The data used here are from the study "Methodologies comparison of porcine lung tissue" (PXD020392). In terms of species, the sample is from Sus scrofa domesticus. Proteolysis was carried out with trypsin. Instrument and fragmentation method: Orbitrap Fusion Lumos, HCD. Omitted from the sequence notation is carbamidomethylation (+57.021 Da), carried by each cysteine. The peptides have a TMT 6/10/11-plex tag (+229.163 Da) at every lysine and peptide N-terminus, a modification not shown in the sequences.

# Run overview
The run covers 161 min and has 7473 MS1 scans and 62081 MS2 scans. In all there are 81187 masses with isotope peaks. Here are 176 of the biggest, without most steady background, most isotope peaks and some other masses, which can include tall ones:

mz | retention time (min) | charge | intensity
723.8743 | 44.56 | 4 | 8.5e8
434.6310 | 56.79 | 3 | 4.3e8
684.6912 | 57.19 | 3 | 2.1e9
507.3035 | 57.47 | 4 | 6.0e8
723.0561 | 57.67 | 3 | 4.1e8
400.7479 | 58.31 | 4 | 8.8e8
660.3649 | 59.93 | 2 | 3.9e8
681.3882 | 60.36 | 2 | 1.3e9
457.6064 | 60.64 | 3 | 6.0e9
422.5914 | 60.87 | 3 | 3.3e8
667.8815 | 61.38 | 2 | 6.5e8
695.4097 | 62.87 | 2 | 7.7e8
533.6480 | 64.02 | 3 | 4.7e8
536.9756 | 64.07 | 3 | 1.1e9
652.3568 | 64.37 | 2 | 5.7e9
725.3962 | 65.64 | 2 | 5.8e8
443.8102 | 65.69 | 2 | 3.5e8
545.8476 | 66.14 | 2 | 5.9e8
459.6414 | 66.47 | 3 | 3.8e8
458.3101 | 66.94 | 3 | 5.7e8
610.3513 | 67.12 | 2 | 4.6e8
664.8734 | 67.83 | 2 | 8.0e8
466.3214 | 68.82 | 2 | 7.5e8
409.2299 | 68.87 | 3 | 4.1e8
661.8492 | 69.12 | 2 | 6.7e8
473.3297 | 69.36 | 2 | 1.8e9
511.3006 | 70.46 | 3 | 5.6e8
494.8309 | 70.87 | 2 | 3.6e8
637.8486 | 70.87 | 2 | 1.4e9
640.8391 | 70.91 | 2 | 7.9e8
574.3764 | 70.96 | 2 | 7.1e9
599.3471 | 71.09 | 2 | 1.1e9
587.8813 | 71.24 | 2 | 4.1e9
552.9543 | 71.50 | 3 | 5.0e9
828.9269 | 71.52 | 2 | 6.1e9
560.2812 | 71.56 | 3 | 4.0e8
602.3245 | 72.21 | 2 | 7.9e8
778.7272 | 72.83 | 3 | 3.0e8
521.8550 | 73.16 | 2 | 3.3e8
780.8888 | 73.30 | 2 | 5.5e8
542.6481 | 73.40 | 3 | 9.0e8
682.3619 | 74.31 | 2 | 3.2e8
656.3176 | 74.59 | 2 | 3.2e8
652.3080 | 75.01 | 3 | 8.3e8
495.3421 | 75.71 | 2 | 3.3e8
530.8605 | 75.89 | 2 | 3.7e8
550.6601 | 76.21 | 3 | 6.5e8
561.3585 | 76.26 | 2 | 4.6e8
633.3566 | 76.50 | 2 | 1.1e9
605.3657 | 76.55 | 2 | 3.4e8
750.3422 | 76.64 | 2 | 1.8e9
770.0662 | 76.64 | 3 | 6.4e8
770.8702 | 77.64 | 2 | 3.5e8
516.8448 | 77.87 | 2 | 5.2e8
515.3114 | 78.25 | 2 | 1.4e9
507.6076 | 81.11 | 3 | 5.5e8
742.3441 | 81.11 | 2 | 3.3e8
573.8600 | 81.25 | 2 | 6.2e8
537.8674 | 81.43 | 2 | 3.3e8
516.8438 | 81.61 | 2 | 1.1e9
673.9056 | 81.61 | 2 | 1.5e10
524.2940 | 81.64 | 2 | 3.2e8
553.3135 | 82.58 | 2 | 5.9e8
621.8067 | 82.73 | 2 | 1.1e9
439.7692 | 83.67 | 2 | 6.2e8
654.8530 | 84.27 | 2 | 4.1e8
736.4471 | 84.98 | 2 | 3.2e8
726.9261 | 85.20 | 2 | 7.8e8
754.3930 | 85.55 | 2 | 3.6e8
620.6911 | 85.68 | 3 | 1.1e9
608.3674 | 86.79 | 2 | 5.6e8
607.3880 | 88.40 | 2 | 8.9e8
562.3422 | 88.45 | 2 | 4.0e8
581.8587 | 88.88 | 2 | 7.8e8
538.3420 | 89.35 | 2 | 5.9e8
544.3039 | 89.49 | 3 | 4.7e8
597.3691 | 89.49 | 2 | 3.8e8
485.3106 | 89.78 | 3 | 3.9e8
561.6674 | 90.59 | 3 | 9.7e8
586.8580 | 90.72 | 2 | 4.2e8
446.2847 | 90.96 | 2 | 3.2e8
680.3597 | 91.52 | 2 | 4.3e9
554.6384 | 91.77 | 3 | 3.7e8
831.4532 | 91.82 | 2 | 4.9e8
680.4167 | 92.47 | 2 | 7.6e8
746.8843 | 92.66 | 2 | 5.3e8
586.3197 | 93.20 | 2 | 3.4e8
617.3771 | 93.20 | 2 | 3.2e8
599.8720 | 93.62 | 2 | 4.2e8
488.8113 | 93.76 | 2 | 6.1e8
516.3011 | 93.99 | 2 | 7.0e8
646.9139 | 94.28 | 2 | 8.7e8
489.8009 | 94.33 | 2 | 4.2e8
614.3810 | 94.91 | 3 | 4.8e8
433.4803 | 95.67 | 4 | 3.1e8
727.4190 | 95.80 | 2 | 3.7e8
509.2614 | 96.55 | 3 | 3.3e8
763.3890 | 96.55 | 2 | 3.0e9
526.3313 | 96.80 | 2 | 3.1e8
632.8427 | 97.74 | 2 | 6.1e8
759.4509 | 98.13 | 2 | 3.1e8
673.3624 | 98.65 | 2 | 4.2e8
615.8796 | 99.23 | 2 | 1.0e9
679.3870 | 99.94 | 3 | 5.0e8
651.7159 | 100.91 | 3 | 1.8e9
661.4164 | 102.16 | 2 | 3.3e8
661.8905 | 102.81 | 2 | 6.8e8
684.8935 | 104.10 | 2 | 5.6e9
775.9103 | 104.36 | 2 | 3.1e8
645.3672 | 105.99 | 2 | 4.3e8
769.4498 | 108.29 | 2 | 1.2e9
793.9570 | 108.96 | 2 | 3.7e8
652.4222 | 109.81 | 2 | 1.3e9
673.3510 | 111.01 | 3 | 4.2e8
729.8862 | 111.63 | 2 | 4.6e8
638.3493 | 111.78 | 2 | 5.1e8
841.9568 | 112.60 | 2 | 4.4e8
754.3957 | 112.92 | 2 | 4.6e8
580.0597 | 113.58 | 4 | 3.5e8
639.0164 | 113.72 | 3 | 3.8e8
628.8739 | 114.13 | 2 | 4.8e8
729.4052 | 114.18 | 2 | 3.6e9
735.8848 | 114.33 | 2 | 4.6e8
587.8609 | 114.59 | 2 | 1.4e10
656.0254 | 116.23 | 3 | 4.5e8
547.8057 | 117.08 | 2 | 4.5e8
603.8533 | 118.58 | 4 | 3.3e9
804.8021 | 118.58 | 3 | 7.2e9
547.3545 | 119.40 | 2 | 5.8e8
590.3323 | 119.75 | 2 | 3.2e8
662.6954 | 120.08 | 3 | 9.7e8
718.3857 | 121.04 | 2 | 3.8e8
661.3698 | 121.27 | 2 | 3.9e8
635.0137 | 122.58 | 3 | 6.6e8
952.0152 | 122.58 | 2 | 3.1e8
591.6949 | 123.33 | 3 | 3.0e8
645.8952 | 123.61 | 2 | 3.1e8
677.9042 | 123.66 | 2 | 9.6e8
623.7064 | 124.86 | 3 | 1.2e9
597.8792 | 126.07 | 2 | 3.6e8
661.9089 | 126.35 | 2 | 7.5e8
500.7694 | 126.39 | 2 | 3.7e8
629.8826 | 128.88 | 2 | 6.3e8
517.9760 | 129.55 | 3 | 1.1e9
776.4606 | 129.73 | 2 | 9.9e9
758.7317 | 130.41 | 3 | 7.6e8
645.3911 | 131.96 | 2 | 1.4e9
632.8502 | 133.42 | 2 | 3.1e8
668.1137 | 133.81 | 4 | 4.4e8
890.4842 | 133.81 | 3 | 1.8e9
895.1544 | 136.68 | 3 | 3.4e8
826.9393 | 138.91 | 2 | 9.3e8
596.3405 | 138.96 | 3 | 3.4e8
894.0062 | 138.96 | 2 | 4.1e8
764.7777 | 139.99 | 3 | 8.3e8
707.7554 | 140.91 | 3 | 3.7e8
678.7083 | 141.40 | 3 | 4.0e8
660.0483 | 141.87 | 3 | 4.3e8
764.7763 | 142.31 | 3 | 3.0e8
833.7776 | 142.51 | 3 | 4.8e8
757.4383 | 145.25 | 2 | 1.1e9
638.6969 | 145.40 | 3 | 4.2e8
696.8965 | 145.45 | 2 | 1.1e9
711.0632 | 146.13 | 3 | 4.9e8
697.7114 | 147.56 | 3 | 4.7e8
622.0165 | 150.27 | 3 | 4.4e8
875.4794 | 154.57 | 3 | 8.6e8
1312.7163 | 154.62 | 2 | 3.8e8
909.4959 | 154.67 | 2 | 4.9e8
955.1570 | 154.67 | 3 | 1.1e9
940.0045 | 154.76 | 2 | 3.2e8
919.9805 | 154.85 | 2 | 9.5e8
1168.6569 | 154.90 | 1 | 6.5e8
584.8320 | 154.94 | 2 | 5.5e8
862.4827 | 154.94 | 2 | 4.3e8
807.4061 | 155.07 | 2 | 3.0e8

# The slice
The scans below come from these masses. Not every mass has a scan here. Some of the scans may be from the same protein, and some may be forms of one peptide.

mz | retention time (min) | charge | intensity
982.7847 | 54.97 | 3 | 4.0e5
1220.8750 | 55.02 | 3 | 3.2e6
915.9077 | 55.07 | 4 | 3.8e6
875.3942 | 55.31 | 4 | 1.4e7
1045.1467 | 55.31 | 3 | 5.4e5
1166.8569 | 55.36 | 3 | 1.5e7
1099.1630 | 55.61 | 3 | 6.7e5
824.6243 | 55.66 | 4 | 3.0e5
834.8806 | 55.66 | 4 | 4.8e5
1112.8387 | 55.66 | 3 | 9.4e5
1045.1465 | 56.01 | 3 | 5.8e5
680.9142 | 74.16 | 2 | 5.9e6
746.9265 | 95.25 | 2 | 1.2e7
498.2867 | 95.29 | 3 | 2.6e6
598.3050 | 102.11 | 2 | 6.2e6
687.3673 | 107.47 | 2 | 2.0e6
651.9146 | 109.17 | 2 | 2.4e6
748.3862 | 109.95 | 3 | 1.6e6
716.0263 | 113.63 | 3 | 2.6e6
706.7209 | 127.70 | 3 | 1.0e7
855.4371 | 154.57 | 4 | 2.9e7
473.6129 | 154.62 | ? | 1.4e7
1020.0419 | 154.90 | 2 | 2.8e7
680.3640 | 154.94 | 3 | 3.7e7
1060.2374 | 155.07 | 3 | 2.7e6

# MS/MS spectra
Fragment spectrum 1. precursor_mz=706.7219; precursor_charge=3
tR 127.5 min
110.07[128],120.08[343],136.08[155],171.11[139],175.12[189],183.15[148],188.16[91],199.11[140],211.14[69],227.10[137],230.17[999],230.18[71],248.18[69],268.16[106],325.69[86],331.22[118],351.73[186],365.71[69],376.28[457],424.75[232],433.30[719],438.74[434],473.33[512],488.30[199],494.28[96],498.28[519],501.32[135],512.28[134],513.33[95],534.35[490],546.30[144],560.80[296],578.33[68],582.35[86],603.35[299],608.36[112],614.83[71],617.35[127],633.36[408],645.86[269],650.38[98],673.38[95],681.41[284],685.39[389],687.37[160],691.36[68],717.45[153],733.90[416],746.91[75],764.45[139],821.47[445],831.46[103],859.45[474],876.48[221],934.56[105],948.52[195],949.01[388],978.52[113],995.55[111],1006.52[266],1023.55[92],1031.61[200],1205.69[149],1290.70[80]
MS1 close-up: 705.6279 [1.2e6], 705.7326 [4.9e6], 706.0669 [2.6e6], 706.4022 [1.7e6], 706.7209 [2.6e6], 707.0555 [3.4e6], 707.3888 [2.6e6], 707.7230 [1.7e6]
Peaks accounted for:
376.28 → y1 +K
433.30 → y2 +G
534.35 → y3 +T
681.41 → y4 +F
331.22 → b1 +T
494.28 → b2 +Y
650.38 → b3 +R
325.69 → b3^2+
876.48 → b5 +PE
438.74 → b5^2+
1023.55 → b6 +F
512.28 → b6^2+
560.80 → b7^2+ +P
617.35 → b8^2+ +L
1290.70 → b9 +G
645.86 → b9^2+
764.45 → y5-64
821.47 → y6-64
934.56 → y7-64
1031.61 → y8-64
633.36 → b3-17
365.71 → b4-17^2+
859.45 → b5-17
1006.52 → b6-17
995.55 → a6
685.39 → precursor-64^3+
171.11 → int(LG)
183.15 → int(PL-28)
199.11 → int(PE-28)
211.14 → int(PL)
227.10 → int(PE)
268.16 → int(PLG)
120.08 → imm. F
136.08 → imm. Y
230.17 → intact tag
Matches:
1. TYRPEFPLGM[Oxidation]FTGK 99%
From: Collagen type VI alpha 6 chain (COL6A6, A0A4X1UYQ5)

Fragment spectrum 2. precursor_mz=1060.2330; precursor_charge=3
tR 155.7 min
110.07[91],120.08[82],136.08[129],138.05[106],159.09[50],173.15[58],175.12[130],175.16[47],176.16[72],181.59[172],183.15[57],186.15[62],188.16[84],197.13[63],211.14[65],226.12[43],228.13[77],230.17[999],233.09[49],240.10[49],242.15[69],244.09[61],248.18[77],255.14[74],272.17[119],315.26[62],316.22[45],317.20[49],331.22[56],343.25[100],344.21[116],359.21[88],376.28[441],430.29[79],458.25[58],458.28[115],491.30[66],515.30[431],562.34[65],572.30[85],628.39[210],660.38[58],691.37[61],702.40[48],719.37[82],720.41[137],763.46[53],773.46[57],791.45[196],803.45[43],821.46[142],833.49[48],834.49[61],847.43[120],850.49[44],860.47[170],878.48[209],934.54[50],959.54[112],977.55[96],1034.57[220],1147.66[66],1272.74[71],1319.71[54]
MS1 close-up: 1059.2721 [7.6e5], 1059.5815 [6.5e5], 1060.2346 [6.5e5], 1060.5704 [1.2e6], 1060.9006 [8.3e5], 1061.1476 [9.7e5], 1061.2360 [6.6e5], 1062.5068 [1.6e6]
Peaks accounted for:
376.28 → y1 +K
491.30 → y2 +D
562.34 → y3 +A
720.41 → y5 +GT
821.46 → y6 +T
934.54 → y7 +I
515.30 → b3 +GID
628.39 → b4 +I
791.45 → b5 +Y
878.48 → b6 +S
977.55 → b7 +V
1034.57 → b8 +G
1147.66 → b9 +I
1319.71 → b11 +GD
702.40 → y5-18
803.45 → y6-18
860.47 → b6-18
959.54 → b7-18
763.46 → a5
850.49 → a6
228.13 → int(VQ)
242.15 → int(QL)
244.09 → int(DQ)
136.08 → imm. Y
230.17 → intact tag
Matches:
1. GIDIYSVGIGDVDDQQLVQITGTADK 99%
From: Collagen type VI alpha 6 chain (COL6A6, A0A4X1UYQ5)

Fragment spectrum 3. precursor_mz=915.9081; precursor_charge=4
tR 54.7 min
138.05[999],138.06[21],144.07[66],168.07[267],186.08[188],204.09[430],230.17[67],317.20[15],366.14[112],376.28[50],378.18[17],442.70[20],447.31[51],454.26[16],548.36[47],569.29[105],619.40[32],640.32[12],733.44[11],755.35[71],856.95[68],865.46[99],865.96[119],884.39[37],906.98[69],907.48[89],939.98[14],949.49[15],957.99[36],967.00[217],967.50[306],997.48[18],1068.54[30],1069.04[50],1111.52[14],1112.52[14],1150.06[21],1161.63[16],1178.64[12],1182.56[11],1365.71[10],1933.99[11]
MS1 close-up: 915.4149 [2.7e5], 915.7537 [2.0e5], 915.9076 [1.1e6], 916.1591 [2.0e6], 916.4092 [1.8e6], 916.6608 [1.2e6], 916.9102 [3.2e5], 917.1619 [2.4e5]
Peaks accounted for:
376.28 → y1 +K
447.31 → y2 +A
548.36 → y3 +T
619.40 → y4 +A
733.44 → y5 +N
1161.63 → y9
317.20 → b1 +S
454.26 → b2 +H
569.29 → b3 +D
640.32 → b4 +A
755.35 → b5 +D
378.18 → b5^2+
884.39 → b6 +E
442.70 → b6^2+
997.48 → b7 +L
1111.52 → b8 +N
1182.56 → b9 +A
138.05 → HexNAc fragment
144.07 → HexNAc fragment
168.07 → HexNAc-2H2O
186.08 → HexNAc-H2O
204.09 → HexNAc
366.14 → HexHexNAc
865.46 → Y0^2+
967.00 → Y1^2+
1068.54 → Y2^2+
230.17 → intact tag
865.96 → Y0^2+ 13C
967.50 → Y1^2+ 13C
1069.04 → Y2^2+ 13C
1112.52 → b8 13C
Matches:
1. SHDADELNATAK plus an N-glycan near 1931 Da; its composition is open 90%
From: Collagen type VI alpha 6 chain (COL6A6, A0A4X1UYQ5)

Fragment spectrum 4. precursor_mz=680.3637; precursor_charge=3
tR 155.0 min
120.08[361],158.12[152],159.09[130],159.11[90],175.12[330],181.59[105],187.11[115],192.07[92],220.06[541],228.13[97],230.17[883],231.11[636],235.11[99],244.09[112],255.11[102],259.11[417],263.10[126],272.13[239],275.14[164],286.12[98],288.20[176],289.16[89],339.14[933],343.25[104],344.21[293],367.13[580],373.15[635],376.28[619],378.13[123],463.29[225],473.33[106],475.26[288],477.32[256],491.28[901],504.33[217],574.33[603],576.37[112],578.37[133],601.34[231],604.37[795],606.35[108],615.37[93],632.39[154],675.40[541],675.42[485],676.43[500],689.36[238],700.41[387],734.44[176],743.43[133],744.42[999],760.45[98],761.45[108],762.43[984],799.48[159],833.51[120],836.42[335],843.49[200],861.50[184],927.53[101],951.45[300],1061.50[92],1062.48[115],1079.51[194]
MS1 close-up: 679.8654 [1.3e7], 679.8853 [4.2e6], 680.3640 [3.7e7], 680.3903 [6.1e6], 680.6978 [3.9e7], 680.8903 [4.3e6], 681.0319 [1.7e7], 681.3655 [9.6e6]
Peaks accounted for:
175.12 → y1 +R
289.16 → y2 +N
475.26 → y4 +SV
574.33 → y5 +V
689.36 → y6 +D
836.42 → y7 +F
951.45 → y8 +D
1079.51 → y9 +Q
344.21 → b1 +N
491.28 → b2 +F
604.37 → b3 +L
675.40 → b4 +A
762.43 → b5 +S
861.50 → b6 +V
272.13 → y2-17
1061.50 → y9-18
1062.48 → y9-17
744.42 → b5-18
843.49 → b6-18
463.29 → a2
576.37 → a3
734.44 → a5
833.51 → a6
159.11 → int(SV-28)
187.11 → int(SV)
228.13 → int(VQ)
235.11 → int(DF-28)
244.09 → int(QD)
263.10 → int(DF)
378.13 → int(DFD)
120.08 → imm. F
230.17 → intact tag
Matches:
1. NFLASVVQDFDVSVNR 99%
From: Collagen type VI alpha 6 chain (COL6A6, A0A4X1UYQ5)

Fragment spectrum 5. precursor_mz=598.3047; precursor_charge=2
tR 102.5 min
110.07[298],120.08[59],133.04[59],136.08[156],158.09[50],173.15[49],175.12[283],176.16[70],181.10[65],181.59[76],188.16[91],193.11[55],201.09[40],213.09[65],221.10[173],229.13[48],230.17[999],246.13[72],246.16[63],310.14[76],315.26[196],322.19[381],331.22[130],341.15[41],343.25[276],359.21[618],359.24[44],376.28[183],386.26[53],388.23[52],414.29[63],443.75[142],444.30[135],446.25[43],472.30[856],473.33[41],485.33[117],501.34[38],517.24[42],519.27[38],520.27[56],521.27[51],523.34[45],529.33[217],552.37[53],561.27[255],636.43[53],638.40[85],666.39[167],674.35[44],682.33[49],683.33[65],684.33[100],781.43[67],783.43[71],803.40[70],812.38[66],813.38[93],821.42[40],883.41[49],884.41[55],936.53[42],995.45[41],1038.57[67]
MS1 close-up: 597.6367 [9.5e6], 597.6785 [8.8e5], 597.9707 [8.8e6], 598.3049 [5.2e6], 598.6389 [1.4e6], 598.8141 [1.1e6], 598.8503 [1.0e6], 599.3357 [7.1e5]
Peaks accounted for: nothing assigned
Matches: unknown

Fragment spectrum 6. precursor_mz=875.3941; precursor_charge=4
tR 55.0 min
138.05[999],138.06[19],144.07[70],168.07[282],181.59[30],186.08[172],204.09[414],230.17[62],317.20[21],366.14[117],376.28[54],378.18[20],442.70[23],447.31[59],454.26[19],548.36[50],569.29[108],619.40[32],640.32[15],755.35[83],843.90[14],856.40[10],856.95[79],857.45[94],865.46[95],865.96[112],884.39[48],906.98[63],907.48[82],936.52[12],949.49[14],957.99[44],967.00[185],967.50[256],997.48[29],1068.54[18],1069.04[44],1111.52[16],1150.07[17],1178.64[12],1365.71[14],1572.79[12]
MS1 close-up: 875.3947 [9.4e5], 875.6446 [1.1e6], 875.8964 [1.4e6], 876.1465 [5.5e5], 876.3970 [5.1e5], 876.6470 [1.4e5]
Peaks accounted for:
376.28 → y1 +K
447.31 → y2 +A
548.36 → y3 +T
619.40 → y4 +A
317.20 → b1 +S
454.26 → b2 +H
569.29 → b3 +D
640.32 → b4 +A
755.35 → b5 +D
378.18 → b5^2+
884.39 → b6 +E
442.70 → b6^2+
997.48 → b7 +L
1111.52 → b8 +N
856.40 → a6
138.05 → HexNAc fragment
144.07 → HexNAc fragment
168.07 → HexNAc-2H2O
186.08 → HexNAc-H2O
204.09 → HexNAc
366.14 → HexHexNAc
865.46 → Y0^2+
967.00 → Y1^2+
1068.54 → Y2^2+
230.17 → intact tag
865.96 → Y0^2+ 13C
967.50 → Y1^2+ 13C
1069.04 → Y2^2+ 13C
Matches:
1. SHDADELNATAK carrying about 1769 Da of N-glycan of unsettled composition 90%
From: Collagen type VI alpha 6 chain (COL6A6, A0A4X1UYQ5)

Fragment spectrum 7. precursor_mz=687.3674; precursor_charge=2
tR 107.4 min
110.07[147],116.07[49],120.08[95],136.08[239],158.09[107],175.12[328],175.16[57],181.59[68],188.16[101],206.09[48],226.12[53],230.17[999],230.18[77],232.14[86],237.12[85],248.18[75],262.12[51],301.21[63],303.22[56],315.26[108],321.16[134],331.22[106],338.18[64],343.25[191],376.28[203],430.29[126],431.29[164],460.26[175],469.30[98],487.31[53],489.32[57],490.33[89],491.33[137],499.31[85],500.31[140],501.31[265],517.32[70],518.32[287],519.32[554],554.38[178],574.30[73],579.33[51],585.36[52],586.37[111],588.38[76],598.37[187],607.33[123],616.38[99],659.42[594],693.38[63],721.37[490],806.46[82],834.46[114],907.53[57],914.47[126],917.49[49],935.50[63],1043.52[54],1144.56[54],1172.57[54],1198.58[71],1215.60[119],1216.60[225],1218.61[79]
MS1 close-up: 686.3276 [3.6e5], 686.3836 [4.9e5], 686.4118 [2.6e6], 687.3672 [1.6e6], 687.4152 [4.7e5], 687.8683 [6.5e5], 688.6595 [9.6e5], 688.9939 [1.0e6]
Peaks accounted for:
175.12 → y1 +R
338.18 → y2 +Y
914.47 → y7
1043.52 → y8 +E
331.22 → b1 +T
460.26 → b2 +E
607.33 → b3 +F
721.37 → b4 +N
834.46 → b5 +L
935.50 → b6 +T
158.09 → y1-17
321.16 → y2-17
917.49 → b6-18
303.22 → a1
579.33 → a3
693.38 → a4
806.46 → a5
120.08 → imm. F
136.08 → imm. Y
230.17 → intact tag
Matches:
1. TEFNLTTYR 99%
From: Collagen type VI alpha 6 chain (COL6A6, A0A4X1UYQ5)

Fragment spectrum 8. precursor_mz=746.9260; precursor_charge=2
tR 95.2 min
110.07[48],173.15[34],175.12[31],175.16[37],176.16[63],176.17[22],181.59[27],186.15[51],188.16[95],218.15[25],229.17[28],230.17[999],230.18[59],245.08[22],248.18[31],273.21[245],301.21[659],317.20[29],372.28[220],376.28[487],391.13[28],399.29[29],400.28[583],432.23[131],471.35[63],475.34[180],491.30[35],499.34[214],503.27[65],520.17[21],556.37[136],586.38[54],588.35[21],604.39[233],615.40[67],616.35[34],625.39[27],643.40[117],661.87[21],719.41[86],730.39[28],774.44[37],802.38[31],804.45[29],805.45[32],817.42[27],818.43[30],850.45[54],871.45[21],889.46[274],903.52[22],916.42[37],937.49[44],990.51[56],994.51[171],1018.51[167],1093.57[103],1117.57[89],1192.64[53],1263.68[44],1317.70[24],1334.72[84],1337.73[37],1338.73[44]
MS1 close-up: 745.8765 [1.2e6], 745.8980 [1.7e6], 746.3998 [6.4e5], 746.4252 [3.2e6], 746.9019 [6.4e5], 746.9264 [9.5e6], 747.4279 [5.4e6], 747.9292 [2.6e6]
Peaks accounted for:
376.28 → y1 +K
475.34 → y2 +V
604.39 → y3 +E
719.41 → y4 +D
850.45 → y5 +M
937.49 → y6 +S
994.51 → y7 +G
1093.57 → y8 +V
1192.64 → y9 +V
301.21 → b1 +A
400.28 → b2 +V
499.34 → b3 +V
556.37 → b4 +G
643.40 → b5 +S
774.44 → b6 +M
889.46 → b7 +D
1018.51 → b8 +E
1117.57 → b9 +V
586.38 → y3-18
625.39 → b5-18
871.45 → b7-18
273.21 → a1
372.28 → a2
471.35 → a3
615.40 → a5
990.51 → a8
245.08 → int(DE)
391.13 → int(GSMD)
230.17 → intact tag
Matches:
1. AVVGSMDEVK 99%
From: Septin 10 (SEPTIN10, A0A8D1SLK7)

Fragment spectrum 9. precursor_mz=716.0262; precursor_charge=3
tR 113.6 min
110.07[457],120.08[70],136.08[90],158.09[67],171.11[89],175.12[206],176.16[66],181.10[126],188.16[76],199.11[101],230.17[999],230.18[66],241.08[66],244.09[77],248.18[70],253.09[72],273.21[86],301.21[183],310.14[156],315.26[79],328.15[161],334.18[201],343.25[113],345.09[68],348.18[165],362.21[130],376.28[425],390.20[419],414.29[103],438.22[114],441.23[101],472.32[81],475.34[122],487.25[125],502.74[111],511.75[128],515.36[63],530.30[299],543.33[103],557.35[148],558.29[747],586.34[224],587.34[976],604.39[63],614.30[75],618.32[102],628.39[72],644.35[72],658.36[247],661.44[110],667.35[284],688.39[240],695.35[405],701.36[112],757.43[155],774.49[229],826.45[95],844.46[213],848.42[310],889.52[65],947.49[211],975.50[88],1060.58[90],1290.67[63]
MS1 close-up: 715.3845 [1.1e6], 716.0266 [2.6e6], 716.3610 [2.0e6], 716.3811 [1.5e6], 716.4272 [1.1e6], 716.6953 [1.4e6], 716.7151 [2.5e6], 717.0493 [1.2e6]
Peaks accounted for:
175.12 → y1 +R
618.32 → y5
390.20 → b1 +C
487.25 → b2 +P
558.29 → b3 +A
695.35 → b4 +H
348.18 → b4^2+
511.75 → b7^2+ +PTE
158.09 → y1-17
701.36 → y6-64
848.42 → y7-64
947.49 → y8-64
1060.58 → y9-64
1290.67 → y11-64
438.22 → b6-18^2+
502.74 → b7-18^2+
362.21 → a1
530.30 → a3
667.35 → a4
310.14 → int(PTE-18)
328.15 → int(PTE)
441.23 → int(PTEL)
110.07 → imm. H
120.08 → imm. F
230.17 → intact tag
Matches:
1. CPAHPTELVFM[Oxidation]LDQSR 90%
From: Collagen type VI alpha 6 chain (COL6A6, A0A4X1UYQ5)
Another precursor seems to contribute: VLDAESMHDCVSVVK, 3+, precursor 716.38. Ions: y1 376.28, y2 475.34, b3 557.35, b4 628.39, y4 661.44, b5 757.43, b6 844.46, b7 975.50

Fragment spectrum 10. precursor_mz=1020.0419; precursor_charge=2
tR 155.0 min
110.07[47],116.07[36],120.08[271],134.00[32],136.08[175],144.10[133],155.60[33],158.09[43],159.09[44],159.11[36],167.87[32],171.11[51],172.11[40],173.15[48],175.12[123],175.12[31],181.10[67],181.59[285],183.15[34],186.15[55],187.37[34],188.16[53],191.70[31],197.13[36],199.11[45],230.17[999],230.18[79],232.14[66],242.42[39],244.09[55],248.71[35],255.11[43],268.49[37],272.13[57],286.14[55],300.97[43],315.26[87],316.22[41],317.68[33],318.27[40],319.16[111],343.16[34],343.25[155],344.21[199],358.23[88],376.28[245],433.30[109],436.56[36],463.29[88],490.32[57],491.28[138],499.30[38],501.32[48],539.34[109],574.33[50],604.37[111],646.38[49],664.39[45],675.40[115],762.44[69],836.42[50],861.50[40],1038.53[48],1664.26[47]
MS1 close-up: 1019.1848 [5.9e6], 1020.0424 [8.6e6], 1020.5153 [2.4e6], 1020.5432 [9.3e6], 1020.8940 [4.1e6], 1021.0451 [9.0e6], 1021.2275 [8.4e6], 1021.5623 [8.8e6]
The same neutral mass as scan 4, in a different charge state and at about the same time. Recurring here: that scan's b2, b3, b4, b5, b6, y1, y5 and y7.
Peaks accounted for:
175.12 → y1 +R
574.33 → y5
836.42 → y7 +FD
344.21 → b1 +N
491.28 → b2 +F
604.37 → b3 +L
675.40 → b4 +A
762.44 → b5 +S
861.50 → b6 +V
158.09 → y1-17
272.13 → y2-17
316.22 → a1
463.29 → a2
343.16 → int(VQD)
120.08 → imm. F
230.17 → intact tag
Matches:
1. NFLASVVQDFDVSVNR 99%
From: Collagen type VI alpha 6 chain (COL6A6, A0A4X1UYQ5)

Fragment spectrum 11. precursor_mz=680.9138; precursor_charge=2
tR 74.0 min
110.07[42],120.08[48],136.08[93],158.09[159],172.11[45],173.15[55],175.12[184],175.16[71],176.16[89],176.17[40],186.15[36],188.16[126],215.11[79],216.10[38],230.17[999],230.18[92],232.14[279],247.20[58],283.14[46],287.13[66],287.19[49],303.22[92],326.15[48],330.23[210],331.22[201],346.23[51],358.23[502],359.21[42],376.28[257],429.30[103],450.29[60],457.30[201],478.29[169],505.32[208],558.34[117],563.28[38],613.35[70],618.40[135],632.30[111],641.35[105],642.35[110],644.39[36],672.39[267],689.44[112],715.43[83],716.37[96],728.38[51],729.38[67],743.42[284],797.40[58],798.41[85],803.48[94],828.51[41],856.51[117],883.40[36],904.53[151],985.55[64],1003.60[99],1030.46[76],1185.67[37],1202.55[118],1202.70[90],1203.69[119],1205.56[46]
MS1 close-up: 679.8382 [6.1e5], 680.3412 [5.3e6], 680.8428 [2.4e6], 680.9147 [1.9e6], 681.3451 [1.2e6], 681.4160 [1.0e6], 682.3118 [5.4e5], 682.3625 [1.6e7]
Peaks accounted for:
376.28 → y1 +K
505.32 → y2 +E
618.40 → y3 +I
689.44 → y4 +A
803.48 → y5 +N
904.53 → y6 +T
1003.60 → y7 +V
358.23 → b1 +Q
457.30 → b2 +V
558.34 → b3 +T
672.39 → b4 +N
743.42 → b5 +A
856.51 → b6 +I
985.55 → b7 +E
330.23 → a1
429.30 → a2
644.39 → a4
715.43 → a5
828.51 → a6
287.13 → int(TNA)
230.17 → intact tag
Matches:
1. QVTNAIEK 99%
From: Collagen type VI alpha 6 chain (COL6A6, A0A4X1UYQ5)

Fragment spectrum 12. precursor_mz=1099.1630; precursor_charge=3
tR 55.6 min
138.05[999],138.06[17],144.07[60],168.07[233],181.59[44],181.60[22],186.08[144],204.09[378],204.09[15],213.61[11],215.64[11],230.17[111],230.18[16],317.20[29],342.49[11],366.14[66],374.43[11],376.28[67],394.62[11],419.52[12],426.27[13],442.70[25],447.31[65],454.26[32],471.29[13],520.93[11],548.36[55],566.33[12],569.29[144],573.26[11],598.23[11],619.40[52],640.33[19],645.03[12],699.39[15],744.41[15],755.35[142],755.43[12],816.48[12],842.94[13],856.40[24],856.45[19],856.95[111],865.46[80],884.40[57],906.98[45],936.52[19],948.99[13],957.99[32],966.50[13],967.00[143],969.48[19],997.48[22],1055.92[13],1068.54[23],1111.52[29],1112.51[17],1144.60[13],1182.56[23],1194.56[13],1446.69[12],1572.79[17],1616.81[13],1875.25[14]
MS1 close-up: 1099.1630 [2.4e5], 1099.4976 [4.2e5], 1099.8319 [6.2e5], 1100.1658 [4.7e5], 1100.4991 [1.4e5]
Peaks accounted for:
376.28 → y1 +K
447.31 → y2 +A
548.36 → y3 +T
619.40 → y4 +A
317.20 → b1 +S
454.26 → b2 +H
569.29 → b3 +D
640.33 → b4 +A
755.35 → b5 +D
884.40 → b6 +E
442.70 → b6^2+
997.48 → b7 +L
1111.52 → b8 +N
1182.56 → b9 +A
1144.60 → y9-17
426.27 → a2
856.40 → a6
969.48 → a7
138.05 → HexNAc fragment
144.07 → HexNAc fragment
168.07 → HexNAc-2H2O
186.08 → HexNAc-H2O
204.09 → HexNAc
366.14 → HexHexNAc
865.46 → Y0^2+
967.00 → Y1^2+
1068.54 → Y2^2+
230.17 → intact tag
Matches:
1. SHDADELNATAK with an N-glycan of about 1566 Da, composition not settled 90%
From: Collagen type VI alpha 6 chain (COL6A6, A0A4X1UYQ5)

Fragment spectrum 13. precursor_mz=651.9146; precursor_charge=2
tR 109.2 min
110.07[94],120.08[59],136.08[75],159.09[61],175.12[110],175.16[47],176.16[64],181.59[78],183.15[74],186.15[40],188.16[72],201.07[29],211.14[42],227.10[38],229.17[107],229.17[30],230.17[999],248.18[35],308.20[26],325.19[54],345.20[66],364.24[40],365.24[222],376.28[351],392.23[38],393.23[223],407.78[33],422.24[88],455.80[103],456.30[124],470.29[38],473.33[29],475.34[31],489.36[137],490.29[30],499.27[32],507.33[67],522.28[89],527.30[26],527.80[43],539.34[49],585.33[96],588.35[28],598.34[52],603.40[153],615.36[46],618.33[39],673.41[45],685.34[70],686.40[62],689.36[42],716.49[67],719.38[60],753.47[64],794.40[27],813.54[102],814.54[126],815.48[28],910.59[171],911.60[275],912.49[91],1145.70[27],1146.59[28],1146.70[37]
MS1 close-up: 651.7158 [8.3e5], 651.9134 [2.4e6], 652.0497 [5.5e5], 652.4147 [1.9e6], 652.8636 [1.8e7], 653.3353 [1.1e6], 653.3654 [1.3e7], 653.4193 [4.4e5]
Peaks accounted for:
376.28 → y1 +K
489.36 → y2 +I
603.40 → y3 +N
716.49 → y4 +I
813.54 → y5 +P
910.59 → y6 +P
455.80 → y6^2+
393.23 → b1 +Y
490.29 → b2 +P
365.24 → a1
308.20 → int(PPI)
325.19 → int(PIN)
422.24 → int(PPIN)
136.08 → imm. Y
230.17 → intact tag
Matches:
1. YPPINIK 99%
From: Collagen type VI alpha 6 chain (COL6A6, A0A4X1UYQ5)

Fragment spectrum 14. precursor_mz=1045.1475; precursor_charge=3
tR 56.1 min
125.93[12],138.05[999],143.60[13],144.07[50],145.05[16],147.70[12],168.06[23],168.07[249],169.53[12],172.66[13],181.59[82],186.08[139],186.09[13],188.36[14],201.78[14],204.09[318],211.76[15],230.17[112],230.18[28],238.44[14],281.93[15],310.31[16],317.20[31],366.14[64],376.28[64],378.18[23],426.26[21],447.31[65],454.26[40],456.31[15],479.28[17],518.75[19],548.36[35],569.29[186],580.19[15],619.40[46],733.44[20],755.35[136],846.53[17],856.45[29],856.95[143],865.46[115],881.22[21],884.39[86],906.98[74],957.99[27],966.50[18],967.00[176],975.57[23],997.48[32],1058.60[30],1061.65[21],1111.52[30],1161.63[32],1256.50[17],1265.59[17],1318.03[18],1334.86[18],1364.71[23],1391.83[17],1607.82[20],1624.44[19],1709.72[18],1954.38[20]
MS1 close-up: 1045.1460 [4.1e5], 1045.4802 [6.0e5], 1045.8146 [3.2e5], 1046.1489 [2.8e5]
Peaks accounted for:
376.28 → y1 +K
447.31 → y2 +A
548.36 → y3 +T
619.40 → y4 +A
733.44 → y5 +N
846.53 → y6 +L
975.57 → y7 +E
1161.63 → y9 +AD
317.20 → b1 +S
454.26 → b2 +H
569.29 → b3 +D
755.35 → b5 +AD
378.18 → b5^2+
884.39 → b6 +E
997.48 → b7 +L
1111.52 → b8 +N
1265.59 → b10-18
426.26 → a2
138.05 → HexNAc fragment
144.07 → HexNAc fragment
168.07 → HexNAc-2H2O
186.08 → HexNAc-H2O
204.09 → HexNAc
366.14 → HexHexNAc
865.46 → Y0^2+
967.00 → Y1^2+
186.09 → int(NA)
230.17 → intact tag
Matches:
1. SHDADELNATAK with an N-glycan of about 1404 Da, composition not settled 90%
From: Collagen type VI alpha 6 chain (COL6A6, A0A4X1UYQ5)

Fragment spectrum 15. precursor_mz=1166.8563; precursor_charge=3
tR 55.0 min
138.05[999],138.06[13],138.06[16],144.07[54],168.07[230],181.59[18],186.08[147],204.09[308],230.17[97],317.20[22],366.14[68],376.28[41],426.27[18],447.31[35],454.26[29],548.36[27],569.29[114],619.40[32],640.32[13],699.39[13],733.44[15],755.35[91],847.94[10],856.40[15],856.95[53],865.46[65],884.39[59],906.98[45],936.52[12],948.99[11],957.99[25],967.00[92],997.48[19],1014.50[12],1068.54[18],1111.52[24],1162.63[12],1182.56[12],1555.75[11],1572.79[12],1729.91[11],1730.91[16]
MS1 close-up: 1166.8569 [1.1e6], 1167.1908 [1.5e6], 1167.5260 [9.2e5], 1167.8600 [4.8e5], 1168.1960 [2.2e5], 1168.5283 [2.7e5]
Peaks accounted for:
376.28 → y1 +K
447.31 → y2 +A
548.36 → y3 +T
619.40 → y4 +A
733.44 → y5 +N
317.20 → b1 +S
454.26 → b2 +H
569.29 → b3 +D
640.32 → b4 +A
755.35 → b5 +D
884.39 → b6 +E
997.48 → b7 +L
1111.52 → b8 +N
1182.56 → b9 +A
426.27 → a2
856.40 → a6
138.05 → HexNAc fragment
144.07 → HexNAc fragment
168.07 → HexNAc-2H2O
186.08 → HexNAc-H2O
204.09 → HexNAc
366.14 → HexHexNAc
865.46 → Y0^2+
967.00 → Y1^2+
1068.54 → Y2^2+
1729.91 → Y0
230.17 → intact tag
1730.91 → Y0 13C
Matches:
1. SHDADELNATAK plus an N-glycan near 1769 Da; its composition is open 90%
From: Collagen type VI alpha 6 chain (COL6A6, A0A4X1UYQ5)

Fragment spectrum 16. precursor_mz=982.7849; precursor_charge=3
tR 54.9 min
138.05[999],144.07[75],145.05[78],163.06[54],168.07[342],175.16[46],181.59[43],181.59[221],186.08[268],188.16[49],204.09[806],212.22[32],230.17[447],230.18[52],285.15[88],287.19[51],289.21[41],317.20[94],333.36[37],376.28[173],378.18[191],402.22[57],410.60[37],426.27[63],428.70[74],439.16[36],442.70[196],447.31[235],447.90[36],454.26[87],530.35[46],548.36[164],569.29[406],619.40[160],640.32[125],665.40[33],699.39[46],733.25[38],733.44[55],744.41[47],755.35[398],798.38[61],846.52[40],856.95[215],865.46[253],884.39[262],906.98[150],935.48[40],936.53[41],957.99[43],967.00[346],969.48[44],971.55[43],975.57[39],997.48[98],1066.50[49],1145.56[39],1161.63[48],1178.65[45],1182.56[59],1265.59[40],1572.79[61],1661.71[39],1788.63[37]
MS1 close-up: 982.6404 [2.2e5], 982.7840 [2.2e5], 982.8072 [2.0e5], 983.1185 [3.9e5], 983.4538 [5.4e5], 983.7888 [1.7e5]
Peaks accounted for:
376.28 → y1 +K
447.31 → y2 +A
548.36 → y3 +T
619.40 → y4 +A
733.44 → y5 +N
846.52 → y6 +L
975.57 → y7 +E
1161.63 → y9 +AD
317.20 → b1 +S
454.26 → b2 +H
569.29 → b3 +D
285.15 → b3^2+
640.32 → b4 +A
755.35 → b5 +D
378.18 → b5^2+
884.39 → b6 +E
442.70 → b6^2+
997.48 → b7 +L
1182.56 → b9 +NA
530.35 → y3-18
1265.59 → b10-18
289.21 → a1
426.27 → a2
969.48 → a7
138.05 → HexNAc fragment
144.07 → HexNAc fragment
168.07 → HexNAc-2H2O
186.08 → HexNAc-H2O
204.09 → HexNAc
865.46 → Y0^2+
967.00 → Y1^2+
439.16 → int(HDAD)
230.17 → intact tag
Matches:
1. SHDADELN[Glycan:HexNAc2Hex5]ATAK 90%
From: Collagen type VI alpha 6 chain (COL6A6, A0A4X1UYQ5)

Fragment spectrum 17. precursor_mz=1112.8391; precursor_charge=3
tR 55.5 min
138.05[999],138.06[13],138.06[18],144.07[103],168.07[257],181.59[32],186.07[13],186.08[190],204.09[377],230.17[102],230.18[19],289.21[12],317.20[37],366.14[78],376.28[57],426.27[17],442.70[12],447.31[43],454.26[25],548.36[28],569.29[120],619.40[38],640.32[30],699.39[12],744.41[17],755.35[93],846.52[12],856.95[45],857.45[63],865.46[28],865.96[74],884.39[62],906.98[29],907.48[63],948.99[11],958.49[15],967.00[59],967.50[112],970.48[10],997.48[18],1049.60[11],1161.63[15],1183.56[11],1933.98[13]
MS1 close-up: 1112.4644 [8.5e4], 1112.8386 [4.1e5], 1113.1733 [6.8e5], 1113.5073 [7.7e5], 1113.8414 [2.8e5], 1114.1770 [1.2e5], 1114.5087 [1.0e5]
Peaks accounted for:
376.28 → y1 +K
447.31 → y2 +A
548.36 → y3 +T
619.40 → y4 +A
846.52 → y6 +LN
1161.63 → y9 +ADE
317.20 → b1 +S
454.26 → b2 +H
569.29 → b3 +D
640.32 → b4 +A
755.35 → b5 +D
884.39 → b6 +E
442.70 → b6^2+
997.48 → b7 +L
289.21 → a1
426.27 → a2
138.05 → HexNAc fragment
144.07 → HexNAc fragment
168.07 → HexNAc-2H2O
186.08 → HexNAc-H2O
204.09 → HexNAc
366.14 → HexHexNAc
865.46 → Y0^2+
967.00 → Y1^2+
230.17 → intact tag
967.50 → Y1^2+ 13C
Matches:
1. SHDADELNATAK plus an N-glycan near 1607 Da; its composition is open 90%
From: Collagen type VI alpha 6 chain (COL6A6, A0A4X1UYQ5)

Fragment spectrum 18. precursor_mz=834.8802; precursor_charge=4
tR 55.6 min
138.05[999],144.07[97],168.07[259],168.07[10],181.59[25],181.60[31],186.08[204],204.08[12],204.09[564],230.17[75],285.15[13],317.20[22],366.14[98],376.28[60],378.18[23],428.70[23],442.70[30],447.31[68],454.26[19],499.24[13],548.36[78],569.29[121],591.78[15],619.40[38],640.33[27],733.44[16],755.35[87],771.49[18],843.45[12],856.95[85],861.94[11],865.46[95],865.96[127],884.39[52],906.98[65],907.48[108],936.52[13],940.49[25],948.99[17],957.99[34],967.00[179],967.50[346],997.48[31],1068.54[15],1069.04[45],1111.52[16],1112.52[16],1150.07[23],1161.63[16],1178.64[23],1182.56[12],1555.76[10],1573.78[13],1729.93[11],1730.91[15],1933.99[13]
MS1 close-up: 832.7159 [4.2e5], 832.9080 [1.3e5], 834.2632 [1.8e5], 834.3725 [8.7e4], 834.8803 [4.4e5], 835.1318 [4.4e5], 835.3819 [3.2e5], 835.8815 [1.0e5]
Peaks accounted for:
376.28 → y1 +K
447.31 → y2 +A
548.36 → y3 +T
619.40 → y4 +A
733.44 → y5 +N
1161.63 → y9
317.20 → b1 +S
454.26 → b2 +H
569.29 → b3 +D
285.15 → b3^2+
640.33 → b4 +A
755.35 → b5 +D
378.18 → b5^2+
884.39 → b6 +E
442.70 → b6^2+
997.48 → b7 +L
499.24 → b7^2+
1111.52 → b8 +N
1182.56 → b9 +A
591.78 → b9^2+
138.05 → HexNAc fragment
144.07 → HexNAc fragment
168.07 → HexNAc-2H2O
186.08 → HexNAc-H2O
204.09 → HexNAc
366.14 → HexHexNAc
865.46 → Y0^2+
967.00 → Y1^2+
1068.54 → Y2^2+
230.17 → intact tag
865.96 → Y0^2+ 13C
967.50 → Y1^2+ 13C
1112.52 → b8 13C
Matches:
1. SHDADELNATAK, glycosylated (about 1607 Da of glycan, composition uncertain) 90%
From: Collagen type VI alpha 6 chain (COL6A6, A0A4X1UYQ5)

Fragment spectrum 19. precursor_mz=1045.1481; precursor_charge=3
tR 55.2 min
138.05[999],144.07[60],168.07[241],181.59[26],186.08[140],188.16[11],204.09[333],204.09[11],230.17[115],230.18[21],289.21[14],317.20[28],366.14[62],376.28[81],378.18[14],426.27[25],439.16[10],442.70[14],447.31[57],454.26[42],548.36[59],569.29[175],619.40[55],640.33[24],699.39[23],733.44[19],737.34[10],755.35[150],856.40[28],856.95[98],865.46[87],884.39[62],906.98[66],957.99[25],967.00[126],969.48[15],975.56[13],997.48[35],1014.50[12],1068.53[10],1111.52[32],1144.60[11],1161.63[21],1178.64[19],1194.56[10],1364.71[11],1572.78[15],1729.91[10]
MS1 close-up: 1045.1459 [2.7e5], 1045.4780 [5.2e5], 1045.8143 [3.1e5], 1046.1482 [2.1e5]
Peaks accounted for:
376.28 → y1 +K
447.31 → y2 +A
548.36 → y3 +T
619.40 → y4 +A
733.44 → y5 +N
975.56 → y7 +EL
1161.63 → y9 +AD
317.20 → b1 +S
454.26 → b2 +H
569.29 → b3 +D
640.33 → b4 +A
755.35 → b5 +D
378.18 → b5^2+
884.39 → b6 +E
442.70 → b6^2+
997.48 → b7 +L
1111.52 → b8 +N
1144.60 → y9-17
737.34 → b5-18
289.21 → a1
426.27 → a2
856.40 → a6
969.48 → a7
138.05 → HexNAc fragment
144.07 → HexNAc fragment
168.07 → HexNAc-2H2O
186.08 → HexNAc-H2O
204.09 → HexNAc
366.14 → HexHexNAc
865.46 → Y0^2+
967.00 → Y1^2+
1068.53 → Y2^2+
1729.91 → Y0
439.16 → int(HDAD)
230.17 → intact tag
Matches:
1. SHDADELNATAK plus an N-glycan near 1404 Da; its composition is open 90%
From: Collagen type VI alpha 6 chain (COL6A6, A0A4X1UYQ5)

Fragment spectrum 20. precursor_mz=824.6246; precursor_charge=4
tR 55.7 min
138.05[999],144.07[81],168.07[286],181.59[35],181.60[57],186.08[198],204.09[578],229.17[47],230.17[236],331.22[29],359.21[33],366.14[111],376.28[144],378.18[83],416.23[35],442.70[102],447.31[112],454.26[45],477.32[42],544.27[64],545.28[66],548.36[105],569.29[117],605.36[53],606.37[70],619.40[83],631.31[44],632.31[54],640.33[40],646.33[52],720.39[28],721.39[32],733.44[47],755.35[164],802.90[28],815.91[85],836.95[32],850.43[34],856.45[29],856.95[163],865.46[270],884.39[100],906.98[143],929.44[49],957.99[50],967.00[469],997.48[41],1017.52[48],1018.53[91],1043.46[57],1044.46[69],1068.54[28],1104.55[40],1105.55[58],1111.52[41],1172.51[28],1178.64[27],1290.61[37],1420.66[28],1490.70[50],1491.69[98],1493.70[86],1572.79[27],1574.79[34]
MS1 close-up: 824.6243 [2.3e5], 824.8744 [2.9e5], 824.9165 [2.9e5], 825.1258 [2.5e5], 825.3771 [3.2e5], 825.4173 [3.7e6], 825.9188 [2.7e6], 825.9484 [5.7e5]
Peaks accounted for:
376.28 → y1 +K
447.31 → y2 +A
548.36 → y3 +T
619.40 → y4 +A
733.44 → y5 +N
454.26 → b2 +SH
569.29 → b3 +D
640.33 → b4 +A
755.35 → b5 +D
378.18 → b5^2+
884.39 → b6 +E
442.70 → b6^2+
997.48 → b7 +L
1111.52 → b8 +N
138.05 → HexNAc fragment
144.07 → HexNAc fragment
168.07 → HexNAc-2H2O
186.08 → HexNAc-H2O
204.09 → HexNAc
366.14 → HexHexNAc
865.46 → Y0^2+
967.00 → Y1^2+
1068.54 → Y2^2+
230.17 → intact tag
Matches:
1. SHDADELNATAK, glycosylated (about 1566 Da of glycan, composition uncertain) 90%
From: Collagen type VI alpha 6 chain (COL6A6, A0A4X1UYQ5)

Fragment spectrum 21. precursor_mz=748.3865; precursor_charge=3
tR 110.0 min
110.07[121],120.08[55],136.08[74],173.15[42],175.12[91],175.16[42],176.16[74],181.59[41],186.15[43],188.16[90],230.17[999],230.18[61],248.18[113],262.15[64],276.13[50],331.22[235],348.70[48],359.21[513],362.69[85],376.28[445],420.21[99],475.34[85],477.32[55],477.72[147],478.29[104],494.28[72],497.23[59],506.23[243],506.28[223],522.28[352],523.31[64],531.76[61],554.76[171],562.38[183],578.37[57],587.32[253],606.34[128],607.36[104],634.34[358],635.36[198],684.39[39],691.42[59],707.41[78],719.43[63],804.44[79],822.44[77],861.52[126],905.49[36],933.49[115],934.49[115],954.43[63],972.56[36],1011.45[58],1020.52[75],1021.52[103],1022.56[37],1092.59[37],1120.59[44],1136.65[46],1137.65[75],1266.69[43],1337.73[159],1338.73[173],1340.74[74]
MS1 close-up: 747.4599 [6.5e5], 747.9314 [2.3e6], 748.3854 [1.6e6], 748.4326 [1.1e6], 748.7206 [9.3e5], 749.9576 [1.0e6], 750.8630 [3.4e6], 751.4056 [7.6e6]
Peaks accounted for:
376.28 → y1 +K
477.32 → y2 +T
578.37 → y3 +T
707.41 → y4 +E
822.44 → y5 +D
1022.56 → y7 +SL
359.21 → b1 +E
587.32 → b3 +LD
362.69 → b4^2+ +H
420.21 → b5^2+ +D
954.43 → b6 +D
477.72 → b6^2+
1011.45 → b7 +G
506.23 → b7^2+
554.76 → b8^2+ +P
497.23 → b7-18^2+
331.22 → a1
110.07 → imm. H
230.17 → intact tag
Matches:
1. ELDHDDGPLSLDETTK 99%
From: Bromodomain-containing protein 9 (BRD9, A0A0B8RW18)
Another precursor seems to contribute: EFQLGESVK, 2+, precursor 747.93. Ions: y2 475.34, b2 506.28, y3 562.38, b3 634.34, y4 691.42, b5 804.44, y6 861.52, b6 933.49, b7 1020.52, y8 1136.65

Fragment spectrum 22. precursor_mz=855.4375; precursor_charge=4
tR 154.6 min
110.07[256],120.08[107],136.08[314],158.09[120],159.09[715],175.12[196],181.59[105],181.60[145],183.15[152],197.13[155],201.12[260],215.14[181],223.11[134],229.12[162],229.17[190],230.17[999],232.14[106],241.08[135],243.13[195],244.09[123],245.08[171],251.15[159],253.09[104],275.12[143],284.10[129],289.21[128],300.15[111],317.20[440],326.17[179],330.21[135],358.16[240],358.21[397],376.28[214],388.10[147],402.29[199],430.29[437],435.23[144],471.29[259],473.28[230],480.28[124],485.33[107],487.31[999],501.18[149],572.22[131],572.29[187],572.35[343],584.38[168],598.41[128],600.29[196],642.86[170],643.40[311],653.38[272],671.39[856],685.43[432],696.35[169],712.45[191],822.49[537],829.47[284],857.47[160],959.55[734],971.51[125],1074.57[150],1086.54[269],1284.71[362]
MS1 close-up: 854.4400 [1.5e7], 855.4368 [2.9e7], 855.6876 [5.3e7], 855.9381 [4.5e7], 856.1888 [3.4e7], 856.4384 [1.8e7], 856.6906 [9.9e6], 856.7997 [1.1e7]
Peaks accounted for:
175.12 → y1 +R
232.14 → y2 +G
473.28 → y4 +QL
572.35 → y5 +V
685.43 → y6 +L
822.49 → y7 +H
959.55 → y8 +H
480.28 → y8^2+
1074.57 → y9 +D
1284.71 → y11 +PL
642.86 → y11^2+
317.20 → b1 +S
430.29 → b2 +L
487.31 → b3 +G
671.39 → b5 +PS
857.47 → b6 +W
971.51 → b7 +N
1086.54 → b8 +D
158.09 → y1-17
653.38 → b5-18
289.21 → a1
402.29 → a2
643.40 → a5
829.47 → a6
201.12 → int(DL-28)
215.14 → int(EL-28)
229.12 → int(DL)
243.13 → int(EL)
244.09 → int(DQ)
245.08 → int(ED)
251.15 → int(HL)
253.09 → int(DH)
275.12 → int(HH)
300.15 → int(DLA)
326.17 → int(PLD)
358.16 → int(LED)
600.29 → int(PLDHH)
110.07 → imm. H
136.08 → imm. Y
159.09 → imm. W
230.17 → intact tag
Matches:
1. SLGPSWNDQELEDLASYPLDHHLVQLGR 99%
From: Collagen type VI alpha 6 chain (COL6A6, A0A4X1UYQ5)

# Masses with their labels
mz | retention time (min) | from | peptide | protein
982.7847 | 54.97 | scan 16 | SHDADELN[Glycan:HexNAc2Hex5]ATAK | COL6A6
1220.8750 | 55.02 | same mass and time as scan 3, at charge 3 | SHDADELNATAK, glycosylated (about 1931 Da of glycan, composition uncertain) | COL6A6
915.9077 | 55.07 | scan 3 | SHDADELNATAK carrying about 1931 Da of N-glycan of unsettled composition | COL6A6
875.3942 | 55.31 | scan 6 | SHDADELNATAK carrying about 1769 Da of N-glycan of unsettled composition | COL6A6
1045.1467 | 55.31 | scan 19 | SHDADELNATAK carrying about 1404 Da of N-glycan of unsettled composition | COL6A6
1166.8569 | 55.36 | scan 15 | SHDADELNATAK, glycosylated (about 1769 Da of glycan, composition uncertain) | COL6A6
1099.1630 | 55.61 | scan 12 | SHDADELNATAK, glycosylated (about 1566 Da of glycan, composition uncertain) | COL6A6
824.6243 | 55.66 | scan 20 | SHDADELNATAK with an N-glycan of about 1566 Da, composition not settled | COL6A6
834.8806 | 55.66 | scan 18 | SHDADELNATAK with an N-glycan of about 1607 Da, composition not settled | COL6A6
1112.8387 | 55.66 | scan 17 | SHDADELNATAK with an N-glycan of about 1607 Da, composition not settled | COL6A6
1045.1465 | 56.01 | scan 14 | SHDADELNATAK with an N-glycan of about 1404 Da, composition not settled | COL6A6
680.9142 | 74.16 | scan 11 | QVTNAIEK | COL6A6
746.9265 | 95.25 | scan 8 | AVVGSMDEVK | SEPTIN10
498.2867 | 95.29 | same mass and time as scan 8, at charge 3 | AVVGSMDEVK | SEPTIN10
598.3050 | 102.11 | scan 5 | unassigned | -
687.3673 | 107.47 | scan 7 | TEFNLTTYR | COL6A6
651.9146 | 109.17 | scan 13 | YPPINIK | COL6A6
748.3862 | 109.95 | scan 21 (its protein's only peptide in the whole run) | ELDHDDGPLSLDETTK | BRD9 (rests on one peptide)
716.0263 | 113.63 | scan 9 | CPAHPTELVFM[Oxidation]LDQSR | COL6A6
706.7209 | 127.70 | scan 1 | TYRPEFPLGM[Oxidation]FTGK | COL6A6
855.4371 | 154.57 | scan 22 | SLGPSWNDQELEDLASYPLDHHLVQLGR | COL6A6
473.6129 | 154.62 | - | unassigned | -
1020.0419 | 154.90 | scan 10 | NFLASVVQDFDVSVNR | COL6A6
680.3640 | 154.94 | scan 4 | NFLASVVQDFDVSVNR | COL6A6
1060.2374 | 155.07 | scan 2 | GIDIYSVGIGDVDDQQLVQITGTADK | COL6A6

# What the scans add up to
- Scans 1, 2, 3, 4, 6, 7, 9, 10, 11, 12, 13, 14, 15, 16, 17, 18, 19, 20 and 22: 9 peptides of Collagen type VI alpha 6 chain (COL6A6, A0A4X1UYQ5). These scans cover residues 921-932, 1019-1034, 1045-1058, 1127-1152, 1240-1247, 1749-1764, 2029-2037, 2117-2144 and 2171-2177 of its 2268 residues.